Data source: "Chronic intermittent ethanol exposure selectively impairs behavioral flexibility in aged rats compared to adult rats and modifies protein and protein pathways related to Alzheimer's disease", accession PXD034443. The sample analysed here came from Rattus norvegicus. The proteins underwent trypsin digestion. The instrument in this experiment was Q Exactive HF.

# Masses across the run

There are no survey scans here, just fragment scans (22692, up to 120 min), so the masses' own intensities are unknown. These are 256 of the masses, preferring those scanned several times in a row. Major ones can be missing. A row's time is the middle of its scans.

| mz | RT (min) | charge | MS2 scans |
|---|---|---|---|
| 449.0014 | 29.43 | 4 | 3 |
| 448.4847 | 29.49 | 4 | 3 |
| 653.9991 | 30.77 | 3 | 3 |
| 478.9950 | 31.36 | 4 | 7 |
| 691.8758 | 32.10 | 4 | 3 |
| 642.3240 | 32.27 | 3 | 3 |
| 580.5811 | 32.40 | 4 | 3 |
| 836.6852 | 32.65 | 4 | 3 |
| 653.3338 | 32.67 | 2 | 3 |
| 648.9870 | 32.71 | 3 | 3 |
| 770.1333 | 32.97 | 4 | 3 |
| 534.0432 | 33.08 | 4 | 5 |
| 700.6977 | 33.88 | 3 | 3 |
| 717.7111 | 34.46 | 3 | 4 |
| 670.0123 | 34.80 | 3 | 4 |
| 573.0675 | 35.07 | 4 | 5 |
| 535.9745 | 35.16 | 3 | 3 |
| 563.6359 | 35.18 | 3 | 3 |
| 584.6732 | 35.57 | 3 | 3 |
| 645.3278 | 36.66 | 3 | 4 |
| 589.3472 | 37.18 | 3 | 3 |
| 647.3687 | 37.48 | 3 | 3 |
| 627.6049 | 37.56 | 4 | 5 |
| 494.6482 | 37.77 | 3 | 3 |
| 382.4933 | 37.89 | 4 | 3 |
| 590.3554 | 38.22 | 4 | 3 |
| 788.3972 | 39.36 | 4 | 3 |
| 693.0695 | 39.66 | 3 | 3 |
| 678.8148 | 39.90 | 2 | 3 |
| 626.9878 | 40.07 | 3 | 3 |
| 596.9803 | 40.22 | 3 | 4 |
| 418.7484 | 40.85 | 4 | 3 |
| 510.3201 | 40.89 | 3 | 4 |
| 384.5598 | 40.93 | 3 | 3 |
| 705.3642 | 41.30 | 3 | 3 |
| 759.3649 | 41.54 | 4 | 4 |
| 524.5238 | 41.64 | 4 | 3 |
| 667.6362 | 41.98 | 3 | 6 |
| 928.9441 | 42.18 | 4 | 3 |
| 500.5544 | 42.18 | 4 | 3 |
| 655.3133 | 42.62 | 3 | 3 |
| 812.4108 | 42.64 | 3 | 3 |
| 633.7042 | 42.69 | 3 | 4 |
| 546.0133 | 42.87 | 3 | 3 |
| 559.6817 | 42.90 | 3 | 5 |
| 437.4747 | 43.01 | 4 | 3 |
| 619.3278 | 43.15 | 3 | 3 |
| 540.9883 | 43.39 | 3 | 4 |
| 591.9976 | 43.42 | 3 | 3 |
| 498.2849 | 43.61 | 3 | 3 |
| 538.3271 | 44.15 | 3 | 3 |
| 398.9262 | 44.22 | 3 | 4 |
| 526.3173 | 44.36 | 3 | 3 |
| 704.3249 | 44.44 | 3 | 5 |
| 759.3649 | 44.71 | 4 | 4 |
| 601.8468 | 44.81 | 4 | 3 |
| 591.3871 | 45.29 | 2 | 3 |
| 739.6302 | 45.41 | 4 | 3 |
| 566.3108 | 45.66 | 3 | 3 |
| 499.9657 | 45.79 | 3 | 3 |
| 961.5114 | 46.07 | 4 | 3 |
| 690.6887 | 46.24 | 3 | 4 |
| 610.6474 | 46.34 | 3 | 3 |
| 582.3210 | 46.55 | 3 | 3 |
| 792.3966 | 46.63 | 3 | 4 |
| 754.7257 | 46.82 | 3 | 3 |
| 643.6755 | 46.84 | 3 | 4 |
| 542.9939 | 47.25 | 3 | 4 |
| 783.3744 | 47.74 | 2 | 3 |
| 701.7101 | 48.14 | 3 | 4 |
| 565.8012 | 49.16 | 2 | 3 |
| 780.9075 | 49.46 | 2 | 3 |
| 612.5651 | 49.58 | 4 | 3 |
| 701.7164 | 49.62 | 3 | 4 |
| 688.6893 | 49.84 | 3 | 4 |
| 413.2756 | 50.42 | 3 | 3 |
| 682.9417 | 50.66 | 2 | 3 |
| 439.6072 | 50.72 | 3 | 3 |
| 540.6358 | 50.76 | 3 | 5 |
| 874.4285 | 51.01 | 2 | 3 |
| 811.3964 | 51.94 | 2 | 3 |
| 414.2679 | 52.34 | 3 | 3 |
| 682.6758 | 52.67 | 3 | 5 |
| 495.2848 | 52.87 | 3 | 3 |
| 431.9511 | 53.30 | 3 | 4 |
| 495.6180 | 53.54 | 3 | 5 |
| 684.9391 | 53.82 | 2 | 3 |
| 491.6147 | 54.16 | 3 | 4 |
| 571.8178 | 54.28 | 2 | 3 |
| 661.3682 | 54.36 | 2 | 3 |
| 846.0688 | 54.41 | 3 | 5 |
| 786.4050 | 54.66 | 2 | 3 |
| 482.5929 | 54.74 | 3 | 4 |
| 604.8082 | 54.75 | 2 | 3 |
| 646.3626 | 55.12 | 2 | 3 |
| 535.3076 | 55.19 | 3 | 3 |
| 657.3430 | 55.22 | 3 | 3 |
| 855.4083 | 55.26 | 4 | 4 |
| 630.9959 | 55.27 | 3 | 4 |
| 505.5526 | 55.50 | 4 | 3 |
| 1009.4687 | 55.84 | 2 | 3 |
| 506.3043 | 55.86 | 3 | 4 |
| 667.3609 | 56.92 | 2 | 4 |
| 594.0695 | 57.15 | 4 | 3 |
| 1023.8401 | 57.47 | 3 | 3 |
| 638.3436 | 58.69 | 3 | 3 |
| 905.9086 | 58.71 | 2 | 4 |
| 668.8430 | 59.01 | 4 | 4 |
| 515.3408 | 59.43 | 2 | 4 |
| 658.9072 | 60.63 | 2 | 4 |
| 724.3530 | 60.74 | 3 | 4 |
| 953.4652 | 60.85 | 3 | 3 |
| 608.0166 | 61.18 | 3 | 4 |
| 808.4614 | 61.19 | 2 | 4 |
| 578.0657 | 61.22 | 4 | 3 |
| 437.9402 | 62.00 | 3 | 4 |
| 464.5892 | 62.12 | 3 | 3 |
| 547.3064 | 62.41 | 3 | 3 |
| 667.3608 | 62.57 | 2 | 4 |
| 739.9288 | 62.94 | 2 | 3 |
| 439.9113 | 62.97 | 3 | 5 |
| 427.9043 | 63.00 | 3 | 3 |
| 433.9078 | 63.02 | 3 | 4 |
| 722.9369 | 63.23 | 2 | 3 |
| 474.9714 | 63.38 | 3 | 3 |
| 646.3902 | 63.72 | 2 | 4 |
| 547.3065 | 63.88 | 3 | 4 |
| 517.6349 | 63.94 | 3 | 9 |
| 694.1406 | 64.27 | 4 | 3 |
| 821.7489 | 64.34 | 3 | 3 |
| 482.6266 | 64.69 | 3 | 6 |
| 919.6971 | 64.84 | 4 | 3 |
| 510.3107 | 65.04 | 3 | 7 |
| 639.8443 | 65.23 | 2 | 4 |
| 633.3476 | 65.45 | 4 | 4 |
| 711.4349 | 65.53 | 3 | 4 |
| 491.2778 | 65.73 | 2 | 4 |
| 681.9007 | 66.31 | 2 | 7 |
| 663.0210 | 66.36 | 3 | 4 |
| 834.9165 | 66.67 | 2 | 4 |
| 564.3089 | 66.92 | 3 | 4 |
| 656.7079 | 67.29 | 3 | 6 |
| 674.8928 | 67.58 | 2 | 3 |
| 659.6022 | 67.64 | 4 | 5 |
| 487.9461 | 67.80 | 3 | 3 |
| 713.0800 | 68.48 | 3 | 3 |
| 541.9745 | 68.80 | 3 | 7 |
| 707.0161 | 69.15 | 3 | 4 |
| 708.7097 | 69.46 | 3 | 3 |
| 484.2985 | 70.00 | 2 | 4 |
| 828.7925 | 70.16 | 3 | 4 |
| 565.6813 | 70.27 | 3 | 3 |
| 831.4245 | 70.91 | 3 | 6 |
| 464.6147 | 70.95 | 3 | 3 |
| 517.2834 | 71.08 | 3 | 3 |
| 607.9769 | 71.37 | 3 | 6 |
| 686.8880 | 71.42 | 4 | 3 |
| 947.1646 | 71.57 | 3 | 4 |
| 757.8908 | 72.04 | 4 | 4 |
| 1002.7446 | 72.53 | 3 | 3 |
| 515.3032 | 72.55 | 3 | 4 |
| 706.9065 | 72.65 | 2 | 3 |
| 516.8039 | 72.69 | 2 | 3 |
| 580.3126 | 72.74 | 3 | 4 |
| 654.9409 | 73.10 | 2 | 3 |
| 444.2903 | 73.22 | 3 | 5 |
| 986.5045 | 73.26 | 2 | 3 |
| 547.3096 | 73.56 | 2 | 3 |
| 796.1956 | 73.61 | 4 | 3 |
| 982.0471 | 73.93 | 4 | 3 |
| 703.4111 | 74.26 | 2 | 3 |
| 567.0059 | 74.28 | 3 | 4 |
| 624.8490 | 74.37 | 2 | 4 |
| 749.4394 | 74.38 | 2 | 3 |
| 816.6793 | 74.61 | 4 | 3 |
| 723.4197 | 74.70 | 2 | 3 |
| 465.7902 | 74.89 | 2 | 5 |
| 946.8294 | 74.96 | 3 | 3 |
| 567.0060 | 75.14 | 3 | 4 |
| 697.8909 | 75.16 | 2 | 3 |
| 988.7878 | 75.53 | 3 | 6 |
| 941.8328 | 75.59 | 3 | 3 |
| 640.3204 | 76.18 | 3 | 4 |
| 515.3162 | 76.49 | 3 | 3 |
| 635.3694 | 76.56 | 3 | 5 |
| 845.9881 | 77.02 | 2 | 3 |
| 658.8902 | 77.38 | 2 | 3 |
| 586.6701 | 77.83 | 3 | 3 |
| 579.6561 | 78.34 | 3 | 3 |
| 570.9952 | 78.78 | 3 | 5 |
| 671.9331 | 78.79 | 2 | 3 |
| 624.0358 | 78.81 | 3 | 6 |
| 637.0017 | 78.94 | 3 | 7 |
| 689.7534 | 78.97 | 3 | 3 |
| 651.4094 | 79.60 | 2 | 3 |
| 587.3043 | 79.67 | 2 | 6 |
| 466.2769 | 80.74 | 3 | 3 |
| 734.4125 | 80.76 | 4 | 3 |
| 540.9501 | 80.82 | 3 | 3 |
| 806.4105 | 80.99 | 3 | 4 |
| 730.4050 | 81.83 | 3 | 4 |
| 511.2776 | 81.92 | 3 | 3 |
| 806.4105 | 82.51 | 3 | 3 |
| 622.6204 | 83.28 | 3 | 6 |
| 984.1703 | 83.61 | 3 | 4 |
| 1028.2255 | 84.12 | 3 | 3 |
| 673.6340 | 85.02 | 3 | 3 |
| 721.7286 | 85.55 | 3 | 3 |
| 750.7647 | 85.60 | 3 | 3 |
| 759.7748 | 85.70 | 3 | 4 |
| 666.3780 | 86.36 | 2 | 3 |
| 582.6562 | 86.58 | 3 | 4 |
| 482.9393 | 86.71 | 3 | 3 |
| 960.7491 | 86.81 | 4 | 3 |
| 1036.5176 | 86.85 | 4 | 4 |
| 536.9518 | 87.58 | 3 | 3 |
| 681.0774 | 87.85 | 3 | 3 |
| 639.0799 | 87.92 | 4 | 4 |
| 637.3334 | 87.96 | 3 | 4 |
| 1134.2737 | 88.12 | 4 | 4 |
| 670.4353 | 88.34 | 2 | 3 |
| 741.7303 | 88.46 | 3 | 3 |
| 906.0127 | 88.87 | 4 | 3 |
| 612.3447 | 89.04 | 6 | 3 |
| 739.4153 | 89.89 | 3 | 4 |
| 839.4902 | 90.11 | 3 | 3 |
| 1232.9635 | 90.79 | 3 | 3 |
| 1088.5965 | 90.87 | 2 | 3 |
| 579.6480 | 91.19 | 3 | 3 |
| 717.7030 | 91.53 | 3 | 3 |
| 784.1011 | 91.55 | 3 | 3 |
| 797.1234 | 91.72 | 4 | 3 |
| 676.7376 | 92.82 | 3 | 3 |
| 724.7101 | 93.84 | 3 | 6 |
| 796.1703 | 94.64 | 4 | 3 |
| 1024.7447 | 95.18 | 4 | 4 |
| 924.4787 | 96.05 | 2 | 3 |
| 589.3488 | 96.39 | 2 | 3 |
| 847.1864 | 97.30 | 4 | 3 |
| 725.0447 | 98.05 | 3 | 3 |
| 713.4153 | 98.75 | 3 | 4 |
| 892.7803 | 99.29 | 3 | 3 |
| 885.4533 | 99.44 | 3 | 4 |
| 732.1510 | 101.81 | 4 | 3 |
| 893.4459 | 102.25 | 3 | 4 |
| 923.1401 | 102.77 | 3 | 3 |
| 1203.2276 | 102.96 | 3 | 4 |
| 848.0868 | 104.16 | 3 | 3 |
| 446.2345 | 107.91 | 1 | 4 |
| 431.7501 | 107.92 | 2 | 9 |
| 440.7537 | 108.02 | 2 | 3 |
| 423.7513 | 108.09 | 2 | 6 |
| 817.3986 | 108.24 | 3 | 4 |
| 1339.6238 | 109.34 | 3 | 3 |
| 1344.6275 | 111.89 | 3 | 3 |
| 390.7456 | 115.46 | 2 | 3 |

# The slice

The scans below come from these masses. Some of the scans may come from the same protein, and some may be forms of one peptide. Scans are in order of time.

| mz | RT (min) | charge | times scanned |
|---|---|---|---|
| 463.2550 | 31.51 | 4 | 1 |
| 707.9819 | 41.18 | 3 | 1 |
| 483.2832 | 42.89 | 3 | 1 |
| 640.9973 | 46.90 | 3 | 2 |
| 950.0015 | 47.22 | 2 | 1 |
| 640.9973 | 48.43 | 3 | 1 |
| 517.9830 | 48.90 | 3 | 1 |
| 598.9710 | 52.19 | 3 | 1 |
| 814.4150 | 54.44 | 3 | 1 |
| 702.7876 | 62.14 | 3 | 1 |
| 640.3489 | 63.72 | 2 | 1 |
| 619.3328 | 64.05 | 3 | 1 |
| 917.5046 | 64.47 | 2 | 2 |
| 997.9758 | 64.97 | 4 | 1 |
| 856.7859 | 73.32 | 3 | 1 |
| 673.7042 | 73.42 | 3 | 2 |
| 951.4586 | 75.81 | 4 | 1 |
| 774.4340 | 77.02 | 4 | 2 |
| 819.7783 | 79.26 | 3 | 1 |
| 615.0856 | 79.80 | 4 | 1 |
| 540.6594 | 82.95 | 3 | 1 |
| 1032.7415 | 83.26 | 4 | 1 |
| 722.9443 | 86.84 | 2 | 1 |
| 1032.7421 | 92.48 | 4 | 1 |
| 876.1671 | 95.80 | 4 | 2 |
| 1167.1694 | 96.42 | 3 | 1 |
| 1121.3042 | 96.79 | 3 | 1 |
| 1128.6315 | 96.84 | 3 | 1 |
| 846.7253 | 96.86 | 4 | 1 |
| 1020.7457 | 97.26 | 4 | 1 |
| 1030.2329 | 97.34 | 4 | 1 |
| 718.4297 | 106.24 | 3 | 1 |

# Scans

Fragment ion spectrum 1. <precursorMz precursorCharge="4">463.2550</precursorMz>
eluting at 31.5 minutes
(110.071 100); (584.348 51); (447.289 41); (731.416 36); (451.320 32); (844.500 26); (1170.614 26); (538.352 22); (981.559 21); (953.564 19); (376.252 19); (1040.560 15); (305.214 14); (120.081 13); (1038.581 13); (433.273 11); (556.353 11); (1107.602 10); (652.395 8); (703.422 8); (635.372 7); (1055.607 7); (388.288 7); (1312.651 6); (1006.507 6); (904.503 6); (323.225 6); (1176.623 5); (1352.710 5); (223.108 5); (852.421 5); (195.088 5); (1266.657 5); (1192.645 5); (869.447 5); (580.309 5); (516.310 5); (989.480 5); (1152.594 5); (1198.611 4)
Possible sequences:
  [TMTpro]-AAHFLHGC[Carbamidomethyl]NSK[TMTpro]: very high
Matched peaks: 451.320: y1, 538.352: y2, 652.395: y3, 869.447: y5, 1006.507: y6, 1266.657: y8, 376.252: b1, 447.289: b2, 584.348: b3, 731.416: b4, 844.500: b5, 981.559: b6, 1038.581: b7, 1198.611: b8, 1312.651: b9, 635.372: y3-NH3, 852.421: y5-NH3, 989.480: y6-NH3, 556.353: a3, 703.422: a4, 953.564: a6, 1170.614: a8, 195.088: int(HG), 110.071: Imm-H, 120.081: Imm-F, 305.214: whole tag

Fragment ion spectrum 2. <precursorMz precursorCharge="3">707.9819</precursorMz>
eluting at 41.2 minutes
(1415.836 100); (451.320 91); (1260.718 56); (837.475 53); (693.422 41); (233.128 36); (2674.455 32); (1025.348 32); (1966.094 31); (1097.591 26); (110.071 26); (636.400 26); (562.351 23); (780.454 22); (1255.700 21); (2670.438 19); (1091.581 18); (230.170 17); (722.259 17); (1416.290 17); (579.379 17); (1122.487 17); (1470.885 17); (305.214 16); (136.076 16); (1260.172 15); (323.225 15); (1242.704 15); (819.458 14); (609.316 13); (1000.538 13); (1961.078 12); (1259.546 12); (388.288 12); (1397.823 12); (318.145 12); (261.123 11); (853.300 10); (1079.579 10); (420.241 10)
Possible sequences:
  M[Oxidation]GGGGTMNMGDPYGSGGQK[TMTpro]: low
  MGGGGTM[Oxidation]NMGDPYGSGGQK[TMTpro]: low
The fragments leave the site open.
Matched peaks for the leading candidate: 451.320: y1, 579.379: y2, 636.400: y3, 693.422: y4, 780.454: y5, 837.475: y6, 1000.538: y7, 1097.591: y8, 722.259: b8, 853.300: b9, 1025.348: b11, 562.351: y2-NH3, 819.458: y6-H2O, 1079.579: y8-H2O, 233.128: int(PY-CO), 261.123: int(PY), 318.145: int(PYG), 136.076: Imm-Y, 305.214: whole tag

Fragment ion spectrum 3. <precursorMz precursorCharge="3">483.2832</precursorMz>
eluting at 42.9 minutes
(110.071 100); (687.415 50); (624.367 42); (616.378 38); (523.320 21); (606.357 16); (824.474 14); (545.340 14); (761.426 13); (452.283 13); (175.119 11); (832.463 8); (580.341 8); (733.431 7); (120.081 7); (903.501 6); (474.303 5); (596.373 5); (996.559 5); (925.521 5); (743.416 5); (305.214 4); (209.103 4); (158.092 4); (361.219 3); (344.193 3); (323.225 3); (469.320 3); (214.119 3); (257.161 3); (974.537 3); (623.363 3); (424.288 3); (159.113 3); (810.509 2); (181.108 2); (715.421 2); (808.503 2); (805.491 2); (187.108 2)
Possible sequences:
  [TMTpro]-FATHAAALSVR: very high
Matched peaks: 175.119: y1, 361.219: y3, 474.303: y4, 545.340: y5, 616.378: y6, 687.415: y7, 824.474: y8, 925.521: y9, 996.559: y10, 452.283: b1, 523.320: b2, 624.367: b3, 761.426: b4, 832.463: b5, 903.501: b6, 974.537: b7, 158.092: y1-NH3, 257.161: y2-NH3, 344.193: y3-NH3, 606.357: b3-H2O, 743.416: b4-H2O, 424.288: a1, 596.373: a3, 733.431: a4, 159.113: int(SV-CO), 181.108: int(HA-CO), 187.108: int(SV), 209.103: int(HA), 214.119: int(AAA), 110.071: Imm-H, 120.081: Imm-F, 305.214: whole tag

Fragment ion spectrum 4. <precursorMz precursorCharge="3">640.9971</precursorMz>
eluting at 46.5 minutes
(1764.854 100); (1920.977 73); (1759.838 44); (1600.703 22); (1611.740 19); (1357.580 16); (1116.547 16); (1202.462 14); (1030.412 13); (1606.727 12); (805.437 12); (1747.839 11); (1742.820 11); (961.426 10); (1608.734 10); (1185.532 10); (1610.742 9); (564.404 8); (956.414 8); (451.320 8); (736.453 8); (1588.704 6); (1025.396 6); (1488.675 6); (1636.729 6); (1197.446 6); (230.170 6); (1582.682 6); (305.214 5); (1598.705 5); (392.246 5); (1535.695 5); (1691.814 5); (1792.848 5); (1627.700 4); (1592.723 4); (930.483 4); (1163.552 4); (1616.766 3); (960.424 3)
Possible sequences:
  [TMTpro]-SIQGDGEGDGDLK[TMTpro], carrying a sodium ion in place of a proton (+21.982 Da) at an undetermined site: low
Matched peaks: 451.320: y1, 564.404: y2, 736.453: y4, 1116.547: y8, 392.246: b1, 805.437: b5, 1185.532: b9, 1357.580: b11, 1920.977: prec, 305.214: whole tag

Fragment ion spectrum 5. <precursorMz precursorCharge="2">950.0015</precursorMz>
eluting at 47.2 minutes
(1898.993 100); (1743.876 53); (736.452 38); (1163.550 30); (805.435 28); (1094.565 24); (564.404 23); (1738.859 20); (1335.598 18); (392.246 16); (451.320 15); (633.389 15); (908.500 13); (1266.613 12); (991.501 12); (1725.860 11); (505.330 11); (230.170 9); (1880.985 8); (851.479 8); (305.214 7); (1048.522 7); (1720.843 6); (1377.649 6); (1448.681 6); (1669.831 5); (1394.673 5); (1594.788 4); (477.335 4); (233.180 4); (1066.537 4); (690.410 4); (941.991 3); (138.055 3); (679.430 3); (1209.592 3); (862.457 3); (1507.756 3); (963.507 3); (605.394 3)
Possible sequences:
  [TMTpro]-SIQGDGEGDGDLK[TMTpro]: very high
Matched peaks: 451.320: y1, 564.404: y2, 679.430: y3, 736.452: y4, 851.479: y5, 908.500: y6, 1094.565: y8, 1209.592: y9, 1266.613: y10, 1394.673: y11, 1507.756: y12, 392.246: b1, 505.330: b2, 633.389: b3, 690.410: b4, 805.435: b5, 862.457: b6, 991.501: b7, 1048.522: b8, 1163.550: b9, 1335.598: b11, 1448.681: b12, 1377.649: y11-NH3, 477.335: a2, 605.394: a3, 963.507: a7, 1898.993: prec, 305.214: whole tag

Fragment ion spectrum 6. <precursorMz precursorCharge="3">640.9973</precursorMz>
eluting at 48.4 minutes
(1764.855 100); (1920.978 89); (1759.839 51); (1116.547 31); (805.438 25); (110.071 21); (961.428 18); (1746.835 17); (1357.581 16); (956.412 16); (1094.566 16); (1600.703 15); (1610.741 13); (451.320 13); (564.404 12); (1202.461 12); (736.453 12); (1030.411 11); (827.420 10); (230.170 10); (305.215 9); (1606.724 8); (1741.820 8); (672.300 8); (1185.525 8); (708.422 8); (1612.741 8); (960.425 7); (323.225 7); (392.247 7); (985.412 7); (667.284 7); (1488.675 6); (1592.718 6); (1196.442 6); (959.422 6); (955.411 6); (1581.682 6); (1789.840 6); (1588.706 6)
Possible sequences:
  [TMTpro]-SIQGDGEGDGDLK[TMTpro] plus a sodium ion in place of a proton (+21.982 Da), site not determined: low
Matched peaks: 451.320: y1, 564.404: y2, 736.453: y4, 1116.547: y8, 392.247: b1, 805.438: b5, 1185.525: b9, 1357.581: b11, 1920.978: prec, 305.215: whole tag

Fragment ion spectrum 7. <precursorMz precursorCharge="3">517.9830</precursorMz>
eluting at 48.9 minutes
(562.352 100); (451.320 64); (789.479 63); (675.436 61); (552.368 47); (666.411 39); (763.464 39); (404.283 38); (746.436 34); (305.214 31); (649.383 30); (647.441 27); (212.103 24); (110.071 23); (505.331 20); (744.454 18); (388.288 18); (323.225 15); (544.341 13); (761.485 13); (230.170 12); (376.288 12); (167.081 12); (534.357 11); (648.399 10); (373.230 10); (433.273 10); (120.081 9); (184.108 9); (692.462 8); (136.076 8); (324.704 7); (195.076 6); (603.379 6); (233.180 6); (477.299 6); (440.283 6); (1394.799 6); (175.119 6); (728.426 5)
Possible sequences:
  [TMTpro]-VTGLNPNTK[TMTpro]: very high
Matched peaks: 451.320: y1, 552.368: y2, 666.411: y3, 763.464: y4, 404.283: b1, 505.331: b2, 562.352: b3, 675.436: b4, 789.479: b5, 648.399: y3-H2O, 649.383: y3-NH3, 324.704: y3-H2O++, 746.436: y4-NH3, 373.230: y4-H2O++, 544.341: b3-H2O, 376.288: a1, 534.357: a3, 647.441: a4, 761.485: a5, 184.108: int(NP-CO), 212.103: int(NP), 305.214: whole tag

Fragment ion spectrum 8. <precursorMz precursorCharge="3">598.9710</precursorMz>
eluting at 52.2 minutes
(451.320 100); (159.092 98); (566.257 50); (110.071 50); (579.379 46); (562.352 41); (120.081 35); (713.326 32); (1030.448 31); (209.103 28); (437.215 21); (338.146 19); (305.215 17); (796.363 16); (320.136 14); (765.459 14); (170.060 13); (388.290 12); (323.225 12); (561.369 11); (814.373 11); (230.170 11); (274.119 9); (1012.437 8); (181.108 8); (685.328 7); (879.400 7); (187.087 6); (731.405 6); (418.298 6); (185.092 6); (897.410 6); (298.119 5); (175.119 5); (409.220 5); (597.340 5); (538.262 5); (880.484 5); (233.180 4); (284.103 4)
Possible sequences:
  HAEVEFTTDWQK[TMTpro]: very high
Matched peaks: 451.320: y1, 579.379: y2, 765.459: y3, 880.484: y4, 209.103: b2, 338.146: b3, 437.215: b4, 566.257: b5, 713.326: b6, 814.373: b7, 1030.448: b9, 561.369: y2-H2O, 562.352: y2-NH3, 320.136: b3-H2O, 796.363: b7-H2O, 897.410: b8-H2O, 1012.437: b9-H2O, 181.108: a2, 409.220: a4, 538.262: a5, 685.328: a6, 110.071: Imm-H, 120.081: Imm-F, 159.092: Imm-W, 305.215: whole tag

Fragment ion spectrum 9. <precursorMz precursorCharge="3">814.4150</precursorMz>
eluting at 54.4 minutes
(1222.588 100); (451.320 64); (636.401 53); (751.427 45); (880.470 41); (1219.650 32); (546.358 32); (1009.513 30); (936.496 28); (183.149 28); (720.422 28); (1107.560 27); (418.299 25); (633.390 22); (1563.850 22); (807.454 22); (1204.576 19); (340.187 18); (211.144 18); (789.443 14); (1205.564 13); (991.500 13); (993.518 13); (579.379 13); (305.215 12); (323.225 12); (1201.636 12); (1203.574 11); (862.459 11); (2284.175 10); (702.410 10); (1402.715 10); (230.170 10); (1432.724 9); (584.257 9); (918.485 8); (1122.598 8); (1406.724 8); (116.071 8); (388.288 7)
Possible sequences:
  [TMTpro]-LQSSSEGNDPLEEDGQK[TMTpro]: very high
Matched peaks: 451.320: y1, 579.379: y2, 636.401: y3, 751.427: y4, 880.470: y5, 1009.513: y6, 1122.598: y7, 1219.650: y8, 418.299: b1, 546.358: b2, 633.390: b3, 720.422: b4, 807.454: b5, 936.496: b6, 993.518: b7, 1107.560: b8, 1222.588: b9, 1432.724: b11, 862.459: y5-H2O, 991.500: y6-H2O, 1201.636: y8-H2O, 702.410: b4-H2O, 789.443: b5-H2O, 918.485: b6-H2O, 1204.576: b9-H2O, 1205.564: b9-NH3, 183.149: int(PL-CO), 211.144: int(PL), 340.187: int(PLE), 584.257: int(PLEED), 305.215: whole tag

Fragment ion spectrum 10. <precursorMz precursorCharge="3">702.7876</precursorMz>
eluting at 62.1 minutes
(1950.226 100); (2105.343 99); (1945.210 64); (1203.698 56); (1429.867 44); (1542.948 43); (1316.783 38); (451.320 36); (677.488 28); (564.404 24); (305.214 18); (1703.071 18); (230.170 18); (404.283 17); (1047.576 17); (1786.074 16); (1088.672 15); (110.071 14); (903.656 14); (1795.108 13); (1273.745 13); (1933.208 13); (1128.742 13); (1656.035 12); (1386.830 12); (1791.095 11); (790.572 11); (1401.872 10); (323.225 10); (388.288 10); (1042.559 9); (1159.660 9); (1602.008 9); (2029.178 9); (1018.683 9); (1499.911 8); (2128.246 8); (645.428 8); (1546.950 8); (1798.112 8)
Possible sequences:
  [TMTpro]-VHK[TMTpro]DDLILLK[TMTpro]: very high
Matched peaks: 451.320: y1, 564.404: y2, 677.488: y3, 790.572: y4, 903.656: y5, 1018.683: y6, 1703.071: y9, 404.283: b1, 1088.672: b4, 1203.698: b5, 1316.783: b6, 1429.867: b7, 1542.948: b8, 1656.035: b9, 1401.872: a7, 110.071: Imm-H, 305.214: whole tag

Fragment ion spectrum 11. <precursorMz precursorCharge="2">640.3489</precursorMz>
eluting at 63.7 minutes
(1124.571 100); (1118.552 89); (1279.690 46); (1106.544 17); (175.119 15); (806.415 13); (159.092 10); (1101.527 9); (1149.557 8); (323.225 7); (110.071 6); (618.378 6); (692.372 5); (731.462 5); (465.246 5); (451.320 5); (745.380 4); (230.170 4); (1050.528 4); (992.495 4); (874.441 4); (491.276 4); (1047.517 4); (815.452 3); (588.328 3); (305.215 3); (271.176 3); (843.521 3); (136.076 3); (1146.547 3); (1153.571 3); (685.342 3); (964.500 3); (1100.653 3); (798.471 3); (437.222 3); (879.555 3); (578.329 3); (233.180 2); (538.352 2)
Possible sequences:
  [TMTpro]-C[Carbamidomethyl]LNNWLR: very high
Matched peaks: 175.119: y1, 588.328: y4, 815.452: y6, 465.246: b1, 578.329: b2, 692.372: b3, 806.415: b4, 992.495: b5, 271.176: y2-NH3, 685.342: y5-NH3, 964.500: a5, 1279.690: prec, 159.092: Imm-W, 305.215: whole tag

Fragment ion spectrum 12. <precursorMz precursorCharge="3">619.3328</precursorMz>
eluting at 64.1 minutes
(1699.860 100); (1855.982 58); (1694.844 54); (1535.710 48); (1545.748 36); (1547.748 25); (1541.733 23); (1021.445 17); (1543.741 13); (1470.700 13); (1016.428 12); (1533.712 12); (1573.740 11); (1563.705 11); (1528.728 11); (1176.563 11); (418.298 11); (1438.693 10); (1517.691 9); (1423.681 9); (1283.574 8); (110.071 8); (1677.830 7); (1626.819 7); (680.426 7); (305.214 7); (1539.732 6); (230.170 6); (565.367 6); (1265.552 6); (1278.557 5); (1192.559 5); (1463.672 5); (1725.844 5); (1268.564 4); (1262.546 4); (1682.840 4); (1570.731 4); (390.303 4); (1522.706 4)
Possible sequences:
  [TMTpro]-LFVSGAC[Carbamidomethyl]DASAK[TMTpro] + a sodium ion in place of a proton (+21.982 Da) (site open): very low
Matched peaks: 680.426: y4, 1192.559: y9, 1438.693: y11, 418.298: b1, 565.367: b2, 1176.563: b8, 390.303: a1, 1855.982: prec, 305.214: whole tag

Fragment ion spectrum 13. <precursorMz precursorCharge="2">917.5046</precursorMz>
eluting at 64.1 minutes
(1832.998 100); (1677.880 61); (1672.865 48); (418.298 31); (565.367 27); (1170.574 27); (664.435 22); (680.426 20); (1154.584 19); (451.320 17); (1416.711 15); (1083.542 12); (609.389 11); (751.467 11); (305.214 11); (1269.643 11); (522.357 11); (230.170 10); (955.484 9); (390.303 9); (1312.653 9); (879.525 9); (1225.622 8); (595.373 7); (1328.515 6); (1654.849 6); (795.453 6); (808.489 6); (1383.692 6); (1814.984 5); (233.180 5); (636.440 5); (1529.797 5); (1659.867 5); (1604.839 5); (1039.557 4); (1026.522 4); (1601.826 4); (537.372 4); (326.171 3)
Possible sequences:
  [TMTpro]-LFVSGAC[Carbamidomethyl]DASAK[TMTpro]: very high
Matched peaks: 451.320: y1, 522.357: y2, 609.389: y3, 680.426: y4, 795.453: y5, 955.484: y6, 1026.522: y7, 1083.542: y8, 1170.574: y9, 1269.643: y10, 1416.711: y11, 418.298: b1, 565.367: b2, 664.435: b3, 751.467: b4, 808.489: b5, 879.525: b6, 1039.557: b7, 1154.584: b8, 1225.622: b9, 1312.653: b10, 1383.692: b11, 390.303: a1, 537.372: a2, 636.440: a3, 305.214: whole tag

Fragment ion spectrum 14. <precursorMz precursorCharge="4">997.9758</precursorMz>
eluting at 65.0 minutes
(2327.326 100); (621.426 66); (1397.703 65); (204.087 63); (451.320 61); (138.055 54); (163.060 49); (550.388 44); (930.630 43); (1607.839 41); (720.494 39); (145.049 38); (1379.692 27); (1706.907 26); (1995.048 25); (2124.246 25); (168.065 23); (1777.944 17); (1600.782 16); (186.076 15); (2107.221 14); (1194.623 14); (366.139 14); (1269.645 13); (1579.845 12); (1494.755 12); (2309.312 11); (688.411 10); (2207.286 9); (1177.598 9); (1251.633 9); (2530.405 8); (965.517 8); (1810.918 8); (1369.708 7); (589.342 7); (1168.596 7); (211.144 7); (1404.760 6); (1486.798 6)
Possible sequences:
  [TMTpro]-FHVN[Glycan:HexNAc2Hex9]YTQPLVAVK[TMTpro]: high
Matched peaks: 451.320: y1, 550.388: y2, 621.426: y3, 720.494: y4, 930.630: y6, 589.342: b2, 688.411: b3, 965.517: b5, 1194.623: b7, 1404.760: b9, 1177.598: b7-NH3, 1486.798: b10-NH3, 138.055: ox HexNAc fragment, 168.065: ox HexNAc-2H2O, 186.076: ox HexNAc-H2O, 204.087: ox HexNAc, 366.139: ox HexHexNAc, 2124.246: Y0, 2327.326: Y1, 2530.405: Y2, 211.144: int(PL)

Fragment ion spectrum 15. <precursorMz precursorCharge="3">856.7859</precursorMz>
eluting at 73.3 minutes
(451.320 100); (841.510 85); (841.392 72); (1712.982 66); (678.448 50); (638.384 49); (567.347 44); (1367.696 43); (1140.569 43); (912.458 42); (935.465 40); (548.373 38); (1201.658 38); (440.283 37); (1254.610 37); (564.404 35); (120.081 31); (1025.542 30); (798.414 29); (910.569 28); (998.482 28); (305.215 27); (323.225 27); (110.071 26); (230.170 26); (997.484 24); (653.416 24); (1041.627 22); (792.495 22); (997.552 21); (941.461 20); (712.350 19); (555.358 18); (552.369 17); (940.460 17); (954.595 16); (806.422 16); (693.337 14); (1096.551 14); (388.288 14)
Possible sequences:
  [TMTpro]-YVAC[Carbamidomethyl]GGLDNIC[Carbamidomethyl]SIYNLK[TMTpro]: very high
Matched peaks: 451.320: y1, 564.404: y2, 678.448: y3, 841.510: y4, 954.595: y5, 1041.627: y6, 1201.658: y7, 567.347: b2, 638.384: b3, 798.414: b4, 912.458: b6, 1025.542: b7, 1140.569: b8, 1254.610: b9, 1367.696: b10, 440.283: a1, 997.552: a7, 305.215: whole tag

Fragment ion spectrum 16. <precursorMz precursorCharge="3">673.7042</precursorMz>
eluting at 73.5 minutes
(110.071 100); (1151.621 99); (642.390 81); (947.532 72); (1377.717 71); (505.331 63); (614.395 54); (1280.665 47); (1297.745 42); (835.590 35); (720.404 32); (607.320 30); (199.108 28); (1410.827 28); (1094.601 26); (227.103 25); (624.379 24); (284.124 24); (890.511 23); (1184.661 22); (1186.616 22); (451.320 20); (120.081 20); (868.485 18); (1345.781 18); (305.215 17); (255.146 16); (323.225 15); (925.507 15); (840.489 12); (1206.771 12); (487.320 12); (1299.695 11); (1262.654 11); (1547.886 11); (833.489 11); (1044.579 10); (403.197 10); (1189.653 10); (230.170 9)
Possible sequences:
  [TMTpro]-LSHPEGFGGLIFTSPR: very high
Matched peaks: 607.320: y5, 720.404: y6, 833.489: y7, 890.511: y8, 947.532: y9, 1094.601: y10, 1151.621: y11, 1280.665: y12, 1377.717: y13, 505.331: b2, 642.390: b3, 868.485: b5, 925.507: b6, 1186.616: b9, 1299.695: b10, 255.146: y2-NH3, 1262.654: y12-H2O, 487.320: b2-H2O, 624.379: b3-H2O, 614.395: a3, 840.489: a5, 199.108: int(PE-CO), 227.103: int(PE), 284.124: int(PEG), 110.071: Imm-H, 120.081: Imm-F, 305.215: whole tag

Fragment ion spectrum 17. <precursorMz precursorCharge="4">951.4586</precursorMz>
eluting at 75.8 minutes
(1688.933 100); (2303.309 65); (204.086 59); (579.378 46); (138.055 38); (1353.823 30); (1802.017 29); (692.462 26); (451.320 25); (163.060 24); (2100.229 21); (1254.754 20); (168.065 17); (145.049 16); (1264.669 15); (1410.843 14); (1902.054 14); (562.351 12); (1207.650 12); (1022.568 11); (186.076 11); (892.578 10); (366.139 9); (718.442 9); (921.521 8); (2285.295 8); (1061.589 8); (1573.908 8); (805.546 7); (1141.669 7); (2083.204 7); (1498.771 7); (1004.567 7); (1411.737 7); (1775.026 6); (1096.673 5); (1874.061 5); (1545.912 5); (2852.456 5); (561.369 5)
Possible sequences:
  [TMTpro]-SIN[Glycan:HexNAc2Hex8]VTGQGFSLIQK[TMTpro]: high
Matched peaks: 451.320: y1, 579.378: y2, 692.462: y3, 805.546: y4, 892.578: y5, 1096.673: y7, 718.442: b4, 1004.567: b7, 1061.589: b8, 561.369: y2-H2O, 562.351: y2-NH3, 138.055: ox HexNAc fragment, 168.065: ox HexNAc-2H2O, 186.076: ox HexNAc-H2O, 204.086: ox HexNAc, 366.139: ox HexHexNAc, 2100.229: Y0, 2303.309: Y1

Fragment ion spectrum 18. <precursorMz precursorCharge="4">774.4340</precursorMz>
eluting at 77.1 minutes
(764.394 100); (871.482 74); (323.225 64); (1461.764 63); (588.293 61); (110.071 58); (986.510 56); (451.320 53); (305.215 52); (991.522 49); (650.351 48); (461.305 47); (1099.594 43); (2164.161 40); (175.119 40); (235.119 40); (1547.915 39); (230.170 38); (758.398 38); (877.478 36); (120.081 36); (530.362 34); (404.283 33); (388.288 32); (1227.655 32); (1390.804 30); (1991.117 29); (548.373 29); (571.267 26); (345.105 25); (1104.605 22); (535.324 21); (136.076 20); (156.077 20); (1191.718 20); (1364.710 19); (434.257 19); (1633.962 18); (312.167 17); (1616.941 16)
Possible sequences:
  [TMTpro]-VMDNLNLPK[TMTpro]PHQIDIAVPANMR: very high
Matched peaks: 175.119: y1, 588.293: y5, 758.398: y7, 871.482: y8, 986.510: y9, 1099.594: y10, 1227.655: y11, 1364.710: y12, 1461.764: y13, 1991.117: y15, 404.283: b1, 535.324: b2, 650.351: b3, 764.394: b4, 877.478: b5, 991.522: b6, 1104.605: b7, 1633.962: b9, 571.267: y5-NH3, 1616.941: b9-NH3, 235.119: int(PH), 530.362: int(PK[TMTpro]), 110.071: Imm-H, 305.215: whole tag

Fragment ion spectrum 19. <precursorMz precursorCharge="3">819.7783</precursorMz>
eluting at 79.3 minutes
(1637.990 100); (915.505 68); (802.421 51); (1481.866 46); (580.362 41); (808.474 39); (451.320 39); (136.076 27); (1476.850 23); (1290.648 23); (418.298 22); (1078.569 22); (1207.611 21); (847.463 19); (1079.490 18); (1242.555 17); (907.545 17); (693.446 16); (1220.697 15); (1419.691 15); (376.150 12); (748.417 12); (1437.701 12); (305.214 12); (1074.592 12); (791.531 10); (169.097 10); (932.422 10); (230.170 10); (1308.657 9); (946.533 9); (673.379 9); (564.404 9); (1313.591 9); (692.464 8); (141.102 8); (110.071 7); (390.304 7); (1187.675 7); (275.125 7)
Possible sequences:
  HHITIAEIYETELVDIEK[TMTpro]: very high
Matched peaks: 451.320: y1, 580.362: y2, 693.446: y3, 808.474: y4, 907.545: y5, 275.125: b2, 673.379: b6, 802.421: b7, 915.505: b8, 1078.569: b9, 1207.611: b10, 1308.657: b11, 1437.701: b12, 1290.648: b11-H2O, 1419.691: b12-H2O, 110.071: Imm-H, 136.076: Imm-Y, 305.214: whole tag

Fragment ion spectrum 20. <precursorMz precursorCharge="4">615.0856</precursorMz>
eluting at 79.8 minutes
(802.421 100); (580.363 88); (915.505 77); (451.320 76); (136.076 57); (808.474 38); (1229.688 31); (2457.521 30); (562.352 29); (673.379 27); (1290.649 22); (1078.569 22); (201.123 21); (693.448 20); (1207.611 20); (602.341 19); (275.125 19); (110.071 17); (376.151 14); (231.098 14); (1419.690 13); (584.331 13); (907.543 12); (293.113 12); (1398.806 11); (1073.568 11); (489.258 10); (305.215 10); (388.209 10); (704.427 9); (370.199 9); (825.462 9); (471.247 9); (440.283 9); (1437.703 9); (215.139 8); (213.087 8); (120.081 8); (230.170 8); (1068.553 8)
Same neutral mass as scan 19, in a different charge state. Shared peaks include scan 19's b9, b10, b12, y1, y2, y3, y4 and y5.
Possible sequences:
  HHITIAEIYETELVDIEK[TMTpro]: very high
Matched peaks: 451.320: y1, 580.363: y2, 693.448: y3, 808.474: y4, 907.543: y5, 275.125: b2, 388.209: b3, 489.258: b4, 602.341: b5, 673.379: b6, 802.421: b7, 915.505: b8, 1078.569: b9, 1207.611: b10, 1437.703: b12, 562.352: y2-H2O, 370.199: b3-H2O, 471.247: b4-H2O, 584.331: b5-H2O, 1290.649: b11-H2O, 1419.690: b12-H2O, 213.087: int(ET-H2O), 215.139: int(IT), 231.098: int(ET), 293.113: int(YE), 110.071: Imm-H, 136.076: Imm-Y, 305.215: whole tag

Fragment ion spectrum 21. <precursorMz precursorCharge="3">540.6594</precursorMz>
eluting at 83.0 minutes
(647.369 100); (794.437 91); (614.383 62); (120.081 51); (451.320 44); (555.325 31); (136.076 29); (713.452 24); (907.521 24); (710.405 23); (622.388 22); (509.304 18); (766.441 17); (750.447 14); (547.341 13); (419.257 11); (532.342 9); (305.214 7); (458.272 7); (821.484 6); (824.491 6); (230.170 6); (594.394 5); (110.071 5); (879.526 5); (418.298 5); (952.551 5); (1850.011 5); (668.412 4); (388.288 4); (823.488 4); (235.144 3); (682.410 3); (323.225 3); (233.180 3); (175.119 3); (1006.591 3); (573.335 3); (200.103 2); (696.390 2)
Possible sequences:
  [TMTpro]-NLDFIVYK[TMTpro]: very high
Matched peaks: 451.320: y1, 614.383: y2, 713.452: y3, 419.257: b1, 532.342: b2, 647.369: b3, 794.437: b4, 907.521: b5, 1006.591: b6, 766.441: a4, 879.526: a5, 120.081: Imm-F, 136.076: Imm-Y, 305.214: whole tag

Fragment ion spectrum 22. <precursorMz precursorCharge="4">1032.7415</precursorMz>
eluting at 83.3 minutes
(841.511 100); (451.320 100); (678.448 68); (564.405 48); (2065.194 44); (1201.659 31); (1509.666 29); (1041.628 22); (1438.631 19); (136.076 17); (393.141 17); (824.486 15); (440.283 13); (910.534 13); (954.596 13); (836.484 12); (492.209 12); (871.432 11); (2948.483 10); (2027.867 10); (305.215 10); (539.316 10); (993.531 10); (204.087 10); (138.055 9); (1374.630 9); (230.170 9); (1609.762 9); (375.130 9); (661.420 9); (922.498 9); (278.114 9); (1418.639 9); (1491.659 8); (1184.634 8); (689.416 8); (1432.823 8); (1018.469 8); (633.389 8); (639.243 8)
Possible sequences:
  [TMTpro]-SSW[Dioxidation]VM[Oxidation]TC[Carbamidomethyl]AYAPSGNYVAC[Carbamidomethyl]GGLDNIC[Carbamidomethyl]SIYNLK[TMTpro]: very low
Matched peaks: 451.320: y1, 564.405: y2, 678.448: y3, 841.511: y4, 954.596: y5, 1041.628: y6, 1201.659: y7, 1438.631: b9, 1509.666: b10, 2027.867: b15, 661.420: y3-NH3, 824.486: y4-NH3, 1184.634: y7-NH3, 1374.630: b9-CH4SO, 1491.659: b10-H2O, 278.114: int(NY), 136.076: Imm-Y, 305.215: whole tag

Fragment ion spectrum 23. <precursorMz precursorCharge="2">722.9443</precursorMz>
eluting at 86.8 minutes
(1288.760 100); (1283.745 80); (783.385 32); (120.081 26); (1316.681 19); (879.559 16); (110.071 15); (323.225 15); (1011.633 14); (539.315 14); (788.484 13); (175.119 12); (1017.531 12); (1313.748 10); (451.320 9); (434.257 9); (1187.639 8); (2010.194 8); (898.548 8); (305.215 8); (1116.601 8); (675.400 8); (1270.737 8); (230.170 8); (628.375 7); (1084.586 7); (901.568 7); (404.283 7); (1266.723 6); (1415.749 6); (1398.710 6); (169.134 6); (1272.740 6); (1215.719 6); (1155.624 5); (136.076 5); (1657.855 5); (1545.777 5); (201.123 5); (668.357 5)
Possible sequences:
  [TMTpro]-EIGALLQQLR: high
Matched peaks: 175.119: y1, 898.548: y8, 1011.633: y9, 434.257: b1, 675.400: b4, 788.484: b5, 901.568: b6, 305.215: whole tag

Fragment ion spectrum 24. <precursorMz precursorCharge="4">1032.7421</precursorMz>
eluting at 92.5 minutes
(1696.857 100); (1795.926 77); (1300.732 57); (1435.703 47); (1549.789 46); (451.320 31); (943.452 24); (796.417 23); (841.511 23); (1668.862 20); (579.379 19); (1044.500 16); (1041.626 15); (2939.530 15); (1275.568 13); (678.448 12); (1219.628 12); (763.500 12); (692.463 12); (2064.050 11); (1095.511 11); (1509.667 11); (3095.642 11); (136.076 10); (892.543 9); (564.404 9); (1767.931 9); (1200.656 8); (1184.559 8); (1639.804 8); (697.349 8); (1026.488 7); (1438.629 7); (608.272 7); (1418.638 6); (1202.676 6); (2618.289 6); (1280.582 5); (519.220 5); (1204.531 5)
Possible sequences:
  [TMTpro]-SSW[Dioxidation]VM[Oxidation]TC[Carbamidomethyl]AYAPSGNYVAC[Carbamidomethyl]GGLDNIC[Carbamidomethyl]SIYNLK[TMTpro]: low
Matched peaks: 451.320: y1, 564.404: y2, 678.448: y3, 841.511: y4, 1041.626: y6, 697.349: b3, 796.417: b4, 943.452: b5, 1044.500: b6, 1204.531: b7, 1275.568: b8, 1438.629: b9, 1509.667: b10, 1026.488: b6-H2O, 519.220: int(PSGNY), 136.076: Imm-Y

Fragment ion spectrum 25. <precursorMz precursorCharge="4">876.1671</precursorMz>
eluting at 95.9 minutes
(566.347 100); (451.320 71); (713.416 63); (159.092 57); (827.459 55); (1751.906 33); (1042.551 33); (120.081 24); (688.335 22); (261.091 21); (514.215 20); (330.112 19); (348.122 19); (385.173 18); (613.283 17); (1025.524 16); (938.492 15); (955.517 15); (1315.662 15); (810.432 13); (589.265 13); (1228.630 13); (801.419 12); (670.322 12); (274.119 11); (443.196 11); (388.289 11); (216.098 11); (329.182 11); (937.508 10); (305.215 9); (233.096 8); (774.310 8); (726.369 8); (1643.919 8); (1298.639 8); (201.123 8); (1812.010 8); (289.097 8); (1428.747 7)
Possible sequences:
  MESIQVLEEC[Carbamidomethyl]QNPTADEVLSWSQNFDK[TMTpro]: very high
Matched peaks: 451.320: y1, 566.347: y2, 713.416: y3, 827.459: y4, 955.517: y5, 1042.551: y6, 1228.630: y7, 1315.662: y8, 1428.747: y9, 261.091: b2, 348.122: b3, 589.265: b5, 688.335: b6, 801.419: b7, 810.432: y4-NH3, 937.508: y5-H2O, 938.492: y5-NH3, 1025.524: y6-NH3, 1298.639: y8-NH3, 330.112: b3-H2O, 443.196: b4-H2O, 670.322: b6-H2O, 233.096: a2, 201.123: int(SI), 216.098: int(SQ), 274.119: int(SW), 289.097: int(C[Carbamidomethyl]Q), 329.182: int(SIQ), 385.173: int(PTAD), 514.215: int(PTADE), 613.283: int(PTADEV), 120.081: Imm-F, 159.092: Imm-W, 305.215: whole tag

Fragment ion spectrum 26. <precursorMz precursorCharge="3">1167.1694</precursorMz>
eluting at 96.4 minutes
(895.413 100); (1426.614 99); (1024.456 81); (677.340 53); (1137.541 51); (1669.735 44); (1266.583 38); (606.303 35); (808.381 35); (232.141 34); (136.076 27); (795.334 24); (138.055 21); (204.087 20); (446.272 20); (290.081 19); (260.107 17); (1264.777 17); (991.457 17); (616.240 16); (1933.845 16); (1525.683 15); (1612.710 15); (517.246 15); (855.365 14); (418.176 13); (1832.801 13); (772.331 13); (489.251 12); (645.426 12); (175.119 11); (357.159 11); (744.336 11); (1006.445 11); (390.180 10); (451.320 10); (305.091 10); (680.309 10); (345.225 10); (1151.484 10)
Possible sequences: not identified

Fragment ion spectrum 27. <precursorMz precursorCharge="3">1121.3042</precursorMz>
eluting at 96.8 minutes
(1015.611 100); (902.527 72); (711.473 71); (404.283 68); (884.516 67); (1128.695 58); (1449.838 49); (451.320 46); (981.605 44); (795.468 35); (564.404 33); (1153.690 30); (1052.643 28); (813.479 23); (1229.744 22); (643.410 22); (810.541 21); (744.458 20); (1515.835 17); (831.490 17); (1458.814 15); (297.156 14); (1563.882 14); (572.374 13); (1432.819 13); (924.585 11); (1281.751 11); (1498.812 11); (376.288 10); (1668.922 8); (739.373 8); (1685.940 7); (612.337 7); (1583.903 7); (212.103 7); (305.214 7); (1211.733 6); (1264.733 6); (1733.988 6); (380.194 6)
Possible sequences:
  [TMTpro]-VPAATSAIITNDGIGINPAQTAGNVFLK[TMTpro]: very high
Matched peaks: 451.320: y1, 564.404: y2, 711.473: y3, 810.541: y4, 924.585: y5, 981.605: y6, 1052.643: y7, 1153.690: y8, 1281.751: y9, 1449.838: y11, 1563.882: y12, 1733.988: y14, 404.283: b1, 572.374: b3, 643.410: b4, 744.458: b5, 831.490: b6, 902.527: b7, 1015.611: b8, 1128.695: b9, 1229.744: b10, 1458.814: b12, 1515.835: b13, 1685.940: b15, 1264.733: y9-NH3, 1432.819: y11-NH3, 813.479: b6-H2O, 884.516: b7-H2O, 1211.733: b10-H2O, 1498.812: b13-NH3, 1668.922: b15-NH3, 376.288: a1, 212.103: int(NP), 297.156: int(PAQ), 305.214: whole tag

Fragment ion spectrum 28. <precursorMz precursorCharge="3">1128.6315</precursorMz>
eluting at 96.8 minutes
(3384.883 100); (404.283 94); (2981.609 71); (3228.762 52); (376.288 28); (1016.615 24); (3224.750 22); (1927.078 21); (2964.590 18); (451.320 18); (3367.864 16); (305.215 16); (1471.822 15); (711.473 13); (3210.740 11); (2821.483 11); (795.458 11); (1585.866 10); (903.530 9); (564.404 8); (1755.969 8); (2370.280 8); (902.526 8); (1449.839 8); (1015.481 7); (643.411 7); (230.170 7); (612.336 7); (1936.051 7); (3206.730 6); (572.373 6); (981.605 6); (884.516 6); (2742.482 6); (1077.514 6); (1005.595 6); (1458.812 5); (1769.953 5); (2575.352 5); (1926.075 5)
Possible sequences: unidentified

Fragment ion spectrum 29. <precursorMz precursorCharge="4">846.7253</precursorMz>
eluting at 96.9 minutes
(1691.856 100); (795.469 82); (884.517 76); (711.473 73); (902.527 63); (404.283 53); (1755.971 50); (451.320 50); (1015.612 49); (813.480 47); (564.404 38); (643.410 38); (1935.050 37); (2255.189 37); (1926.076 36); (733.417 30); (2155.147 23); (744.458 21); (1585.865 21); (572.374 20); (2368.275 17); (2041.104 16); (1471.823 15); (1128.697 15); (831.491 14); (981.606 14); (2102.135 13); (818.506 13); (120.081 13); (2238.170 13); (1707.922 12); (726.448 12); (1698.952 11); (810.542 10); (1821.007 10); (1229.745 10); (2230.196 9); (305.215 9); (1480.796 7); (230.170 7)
Compared with scan 27, this peptide measures about 21.98 Da heavier. The peaks in common include that scan's b8, b9, b10, y1, y2, y3, y4 and y6. Moved by the same mass: scan 27's b12 to 1480.796, b15 to 1707.922.
Possible sequences:
  [TMTpro]-VPAATSAIITNDGIGINPAQTAGNVFLK[TMTpro] plus a sodium ion in place of a proton (+21.982 Da), site not determined: high
Matched peaks: 451.320: y1, 564.404: y2, 711.473: y3, 810.542: y4, 981.606: y6, 2041.104: y17, 2155.147: y18, 404.283: b1, 572.374: b3, 643.410: b4, 744.458: b5, 831.491: b6, 902.527: b7, 1015.612: b8, 1128.697: b9, 1229.745: b10, 1480.796: b12, 1707.922: b15, 1821.007: b16, 1935.050: b17, 2238.170: y19-H2O, 726.448: b5-H2O, 813.480: b6-H2O, 884.517: b7-H2O, 120.081: Imm-F, 305.215: whole tag

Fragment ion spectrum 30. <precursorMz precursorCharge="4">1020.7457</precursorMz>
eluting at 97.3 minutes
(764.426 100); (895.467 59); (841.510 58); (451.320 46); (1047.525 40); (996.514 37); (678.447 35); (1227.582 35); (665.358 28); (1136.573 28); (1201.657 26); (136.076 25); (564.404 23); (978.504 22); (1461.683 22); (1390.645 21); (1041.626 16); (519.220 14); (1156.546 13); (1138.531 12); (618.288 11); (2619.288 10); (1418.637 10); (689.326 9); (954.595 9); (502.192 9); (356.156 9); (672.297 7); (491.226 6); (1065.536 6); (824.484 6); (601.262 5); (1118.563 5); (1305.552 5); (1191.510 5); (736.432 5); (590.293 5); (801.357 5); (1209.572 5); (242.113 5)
Compared with scan 15, this peptide measures about 1511.62 Da heavier. Recurring here: that scan's y1, y2, y3, y4, y5, y6 and y7.
Possible sequences:
  [TMTpro]-SSWVMTC[Carbamidomethyl]AYAPSGNYVAC[Carbamidomethyl]GGLDNIC[Carbamidomethyl]SIYNLK[TMTpro]: very high
Matched peaks: 451.320: y1, 564.404: y2, 678.447: y3, 841.510: y4, 954.595: y5, 1041.626: y6, 1201.657: y7, 2619.288: y21, 665.358: b3, 764.426: b4, 895.467: b5, 996.514: b6, 1156.546: b7, 1227.582: b8, 1390.645: b9, 1461.683: b10, 824.484: y4-NH3, 978.504: b6-H2O, 1138.531: b7-H2O, 1209.572: b8-H2O, 736.432: a4, 242.113: int(PSG), 356.156: int(PSGN), 519.220: int(PSGNY), 618.288: int(PSGNYV), 136.076: Imm-Y

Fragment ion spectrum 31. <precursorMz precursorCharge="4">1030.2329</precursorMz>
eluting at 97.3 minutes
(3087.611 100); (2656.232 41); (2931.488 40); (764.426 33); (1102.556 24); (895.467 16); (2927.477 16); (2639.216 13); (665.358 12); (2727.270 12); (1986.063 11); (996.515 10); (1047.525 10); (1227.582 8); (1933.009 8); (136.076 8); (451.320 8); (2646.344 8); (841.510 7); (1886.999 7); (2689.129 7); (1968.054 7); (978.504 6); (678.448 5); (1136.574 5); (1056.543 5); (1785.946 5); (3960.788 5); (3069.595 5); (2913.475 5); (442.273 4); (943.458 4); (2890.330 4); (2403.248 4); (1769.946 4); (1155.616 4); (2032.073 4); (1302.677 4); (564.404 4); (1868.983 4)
Possible sequences:
  [TMTpro]-SSWVMTC[Carbamidomethyl]AYAPSGNYVAC[Carbamidomethyl]GGLDNIC[Carbamidomethyl]SIYNLK[TMTpro] and a calcium ion in place of two protons (+37.947 Da), position not fixed by the fragments: low
Matched peaks: 451.320: y1, 564.404: y2, 678.448: y3, 841.510: y4, 665.358: b3, 764.426: b4, 895.467: b5, 996.515: b6, 1227.582: b8, 2639.216: y21-H2O, 978.504: b6-H2O, 136.076: Imm-Y

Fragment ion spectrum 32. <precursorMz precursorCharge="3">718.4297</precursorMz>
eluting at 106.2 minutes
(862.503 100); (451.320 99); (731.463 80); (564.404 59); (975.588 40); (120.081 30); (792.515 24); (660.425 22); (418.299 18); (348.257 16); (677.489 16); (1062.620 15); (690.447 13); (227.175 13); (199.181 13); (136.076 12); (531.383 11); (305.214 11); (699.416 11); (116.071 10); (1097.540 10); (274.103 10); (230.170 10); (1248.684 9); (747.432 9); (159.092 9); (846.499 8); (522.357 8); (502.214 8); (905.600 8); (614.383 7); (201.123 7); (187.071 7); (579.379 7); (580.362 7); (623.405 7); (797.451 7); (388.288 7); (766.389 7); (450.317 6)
Possible sequences:
  [TMTpro]-ILEAMISGELDILK[TMTpro]: very high
Matched peaks: 451.320: y1, 564.404: y2, 677.489: y3, 792.515: y4, 905.600: y5, 747.432: y11++, 418.299: b1, 531.383: b2, 660.425: b3, 731.463: b4, 862.503: b5, 975.588: b6, 1062.620: b7, 1248.684: b9, 187.071: int(GE), 199.181: int(IL-CO), 201.123: int(IS), 227.175: int(IL), 274.103: int(SGE), 305.214: whole tag

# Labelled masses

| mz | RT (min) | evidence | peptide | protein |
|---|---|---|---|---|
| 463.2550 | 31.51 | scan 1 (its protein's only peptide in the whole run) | [TMTpro]-AAHFLHGC[Carbamidomethyl]NSK[TMTpro] | Cdc23 (rests on one peptide) |
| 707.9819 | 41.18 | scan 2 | M[Oxidation]GGGGTMNMGDPYGSGGQK[TMTpro] (site uncertain) | Sfpq |
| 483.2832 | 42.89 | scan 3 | [TMTpro]-FATHAAALSVR | Sfpq |
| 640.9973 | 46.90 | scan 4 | [TMTpro]-SIQGDGEGDGDLK[TMTpro] with a sodium ion in place of a proton (+21.982 Da) (unlocalised) (only a guess) | Napb, if the peptide is right |
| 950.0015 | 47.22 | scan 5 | [TMTpro]-SIQGDGEGDGDLK[TMTpro] | Napb |
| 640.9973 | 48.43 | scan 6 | [TMTpro]-SIQGDGEGDGDLK[TMTpro] with a sodium ion in place of a proton (+21.982 Da) (unlocalised) (only a guess) | Napb, if the peptide is right |
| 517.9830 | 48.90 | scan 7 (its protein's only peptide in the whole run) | [TMTpro]-VTGLNPNTK[TMTpro] | Cntn2 (rests on one peptide) |
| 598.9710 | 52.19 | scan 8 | HAEVEFTTDWQK[TMTpro] | Trnt1 |
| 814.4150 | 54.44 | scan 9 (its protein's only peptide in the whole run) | [TMTpro]-LQSSSEGNDPLEEDGQK[TMTpro] | Mrps23 (rests on one peptide) |
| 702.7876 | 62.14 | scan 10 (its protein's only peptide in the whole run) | [TMTpro]-VHK[TMTpro]DDLILLK[TMTpro] | Stx17 (rests on one peptide) |
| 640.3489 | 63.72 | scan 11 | [TMTpro]-C[Carbamidomethyl]LNNWLR | Epm2aip1 |
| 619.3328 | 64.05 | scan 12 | [TMTpro]-LFVSGAC[Carbamidomethyl]DASAK[TMTpro] and a sodium ion in place of a proton (+21.982 Da), position not fixed by the fragments (only a guess) | Gnb1, if the peptide is right |
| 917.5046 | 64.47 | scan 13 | [TMTpro]-LFVSGAC[Carbamidomethyl]DASAK[TMTpro] | Gnb1 |
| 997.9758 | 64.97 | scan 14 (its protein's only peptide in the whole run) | [TMTpro]-FHVN[Glycan:HexNAc2Hex9]YTQPLVAVK[TMTpro] | Atp1b2 (rests on one peptide) |
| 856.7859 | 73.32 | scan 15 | [TMTpro]-YVAC[Carbamidomethyl]GGLDNIC[Carbamidomethyl]SIYNLK[TMTpro] | Gnb1 (or a close relative) |
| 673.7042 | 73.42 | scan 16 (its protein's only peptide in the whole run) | [TMTpro]-LSHPEGFGGLIFTSPR | Uros (rests on one peptide) |
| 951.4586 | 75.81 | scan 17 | [TMTpro]-SIN[Glycan:HexNAc2Hex8]VTGQGFSLIQK[TMTpro] | Plxnb2 |
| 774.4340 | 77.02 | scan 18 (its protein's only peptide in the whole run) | [TMTpro]-VMDNLNLPK[TMTpro]PHQIDIAVPANMR | Ethe1 (rests on one peptide) |
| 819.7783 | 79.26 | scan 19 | HHITIAEIYETELVDIEK[TMTpro] | Napb |
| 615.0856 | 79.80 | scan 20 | HHITIAEIYETELVDIEK[TMTpro] | Napb |
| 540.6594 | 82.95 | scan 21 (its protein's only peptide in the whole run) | [TMTpro]-NLDFIVYK[TMTpro] | Chat (rests on one peptide) |
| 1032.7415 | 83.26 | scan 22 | [TMTpro]-SSW[Dioxidation]VM[Oxidation]TC[Carbamidomethyl]AYAPSGNYVAC[Carbamidomethyl]GGLDNIC[Carbamidomethyl]SIYNLK[TMTpro] (only a guess) | Gnb1 (or a close relative), if the peptide is right |
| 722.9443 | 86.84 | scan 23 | [TMTpro]-EIGALLQQLR | Trnt1 |
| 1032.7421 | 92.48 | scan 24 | [TMTpro]-SSW[Dioxidation]VM[Oxidation]TC[Carbamidomethyl]AYAPSGNYVAC[Carbamidomethyl]GGLDNIC[Carbamidomethyl]SIYNLK[TMTpro] (only a guess) | Gnb1 (or a close relative), if the peptide is right |
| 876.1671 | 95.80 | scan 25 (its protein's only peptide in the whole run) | MESIQVLEEC[Carbamidomethyl]QNPTADEVLSWSQNFDK[TMTpro] | Rgs17 (rests on one peptide) |
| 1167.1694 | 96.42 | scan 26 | unknown | - |
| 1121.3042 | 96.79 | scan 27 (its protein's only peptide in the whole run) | [TMTpro]-VPAATSAIITNDGIGINPAQTAGNVFLK[TMTpro] | Ufm1 (rests on one peptide) |
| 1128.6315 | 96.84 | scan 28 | unknown | - |
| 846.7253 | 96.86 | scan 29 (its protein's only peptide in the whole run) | [TMTpro]-VPAATSAIITNDGIGINPAQTAGNVFLK[TMTpro] + a sodium ion in place of a proton (+21.982 Da) (site open) | Ufm1 (rests on one peptide) |
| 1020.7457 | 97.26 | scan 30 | [TMTpro]-SSWVMTC[Carbamidomethyl]AYAPSGNYVAC[Carbamidomethyl]GGLDNIC[Carbamidomethyl]SIYNLK[TMTpro] | Gnb1 (or a close relative) |
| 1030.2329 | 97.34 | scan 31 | [TMTpro]-SSWVMTC[Carbamidomethyl]AYAPSGNYVAC[Carbamidomethyl]GGLDNIC[Carbamidomethyl]SIYNLK[TMTpro] with a calcium ion in place of two protons (+37.947 Da); the site is not settled (only a guess) | Gnb1 (or a close relative), if the peptide is right |
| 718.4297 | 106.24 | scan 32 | [TMTpro]-ILEAMISGELDILK[TMTpro] | Timm44 |

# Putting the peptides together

- Scans 2 and 3: 2 peptides of Splicing factor proline and glutamine rich (Sfpq, A0ABZ3NND6). These scans cover residues 379-389 and 625-643 of its 720 residues.
- Scans 5, 19 and 20: 2 peptides of Beta-soluble NSF attachment protein (Napb, P85969). These scans cover residues 123-140 and 285-297 of its 297 residues. Scans 4 and 6 may belong here too.
- Scans 8 and 23: 2 peptides of CCA tRNA nucleotidyltransferase 1, mitochondrial (Trnt1, Q4VBH2). These scans cover residues 135-146 and 403-412 of its 434 residues.
- Scans 13, 15 and 30: 3 peptides of Guanine nucleotide-binding protein G(I)/G(S)/G(T) subunit beta-1 (Gnb1, P54311). These scans cover residues 97-127 and 198-209 of its 340 residues. 2 of the peptides could also come from a close relative. Scans 12, 22, 24 and 31 may belong here too.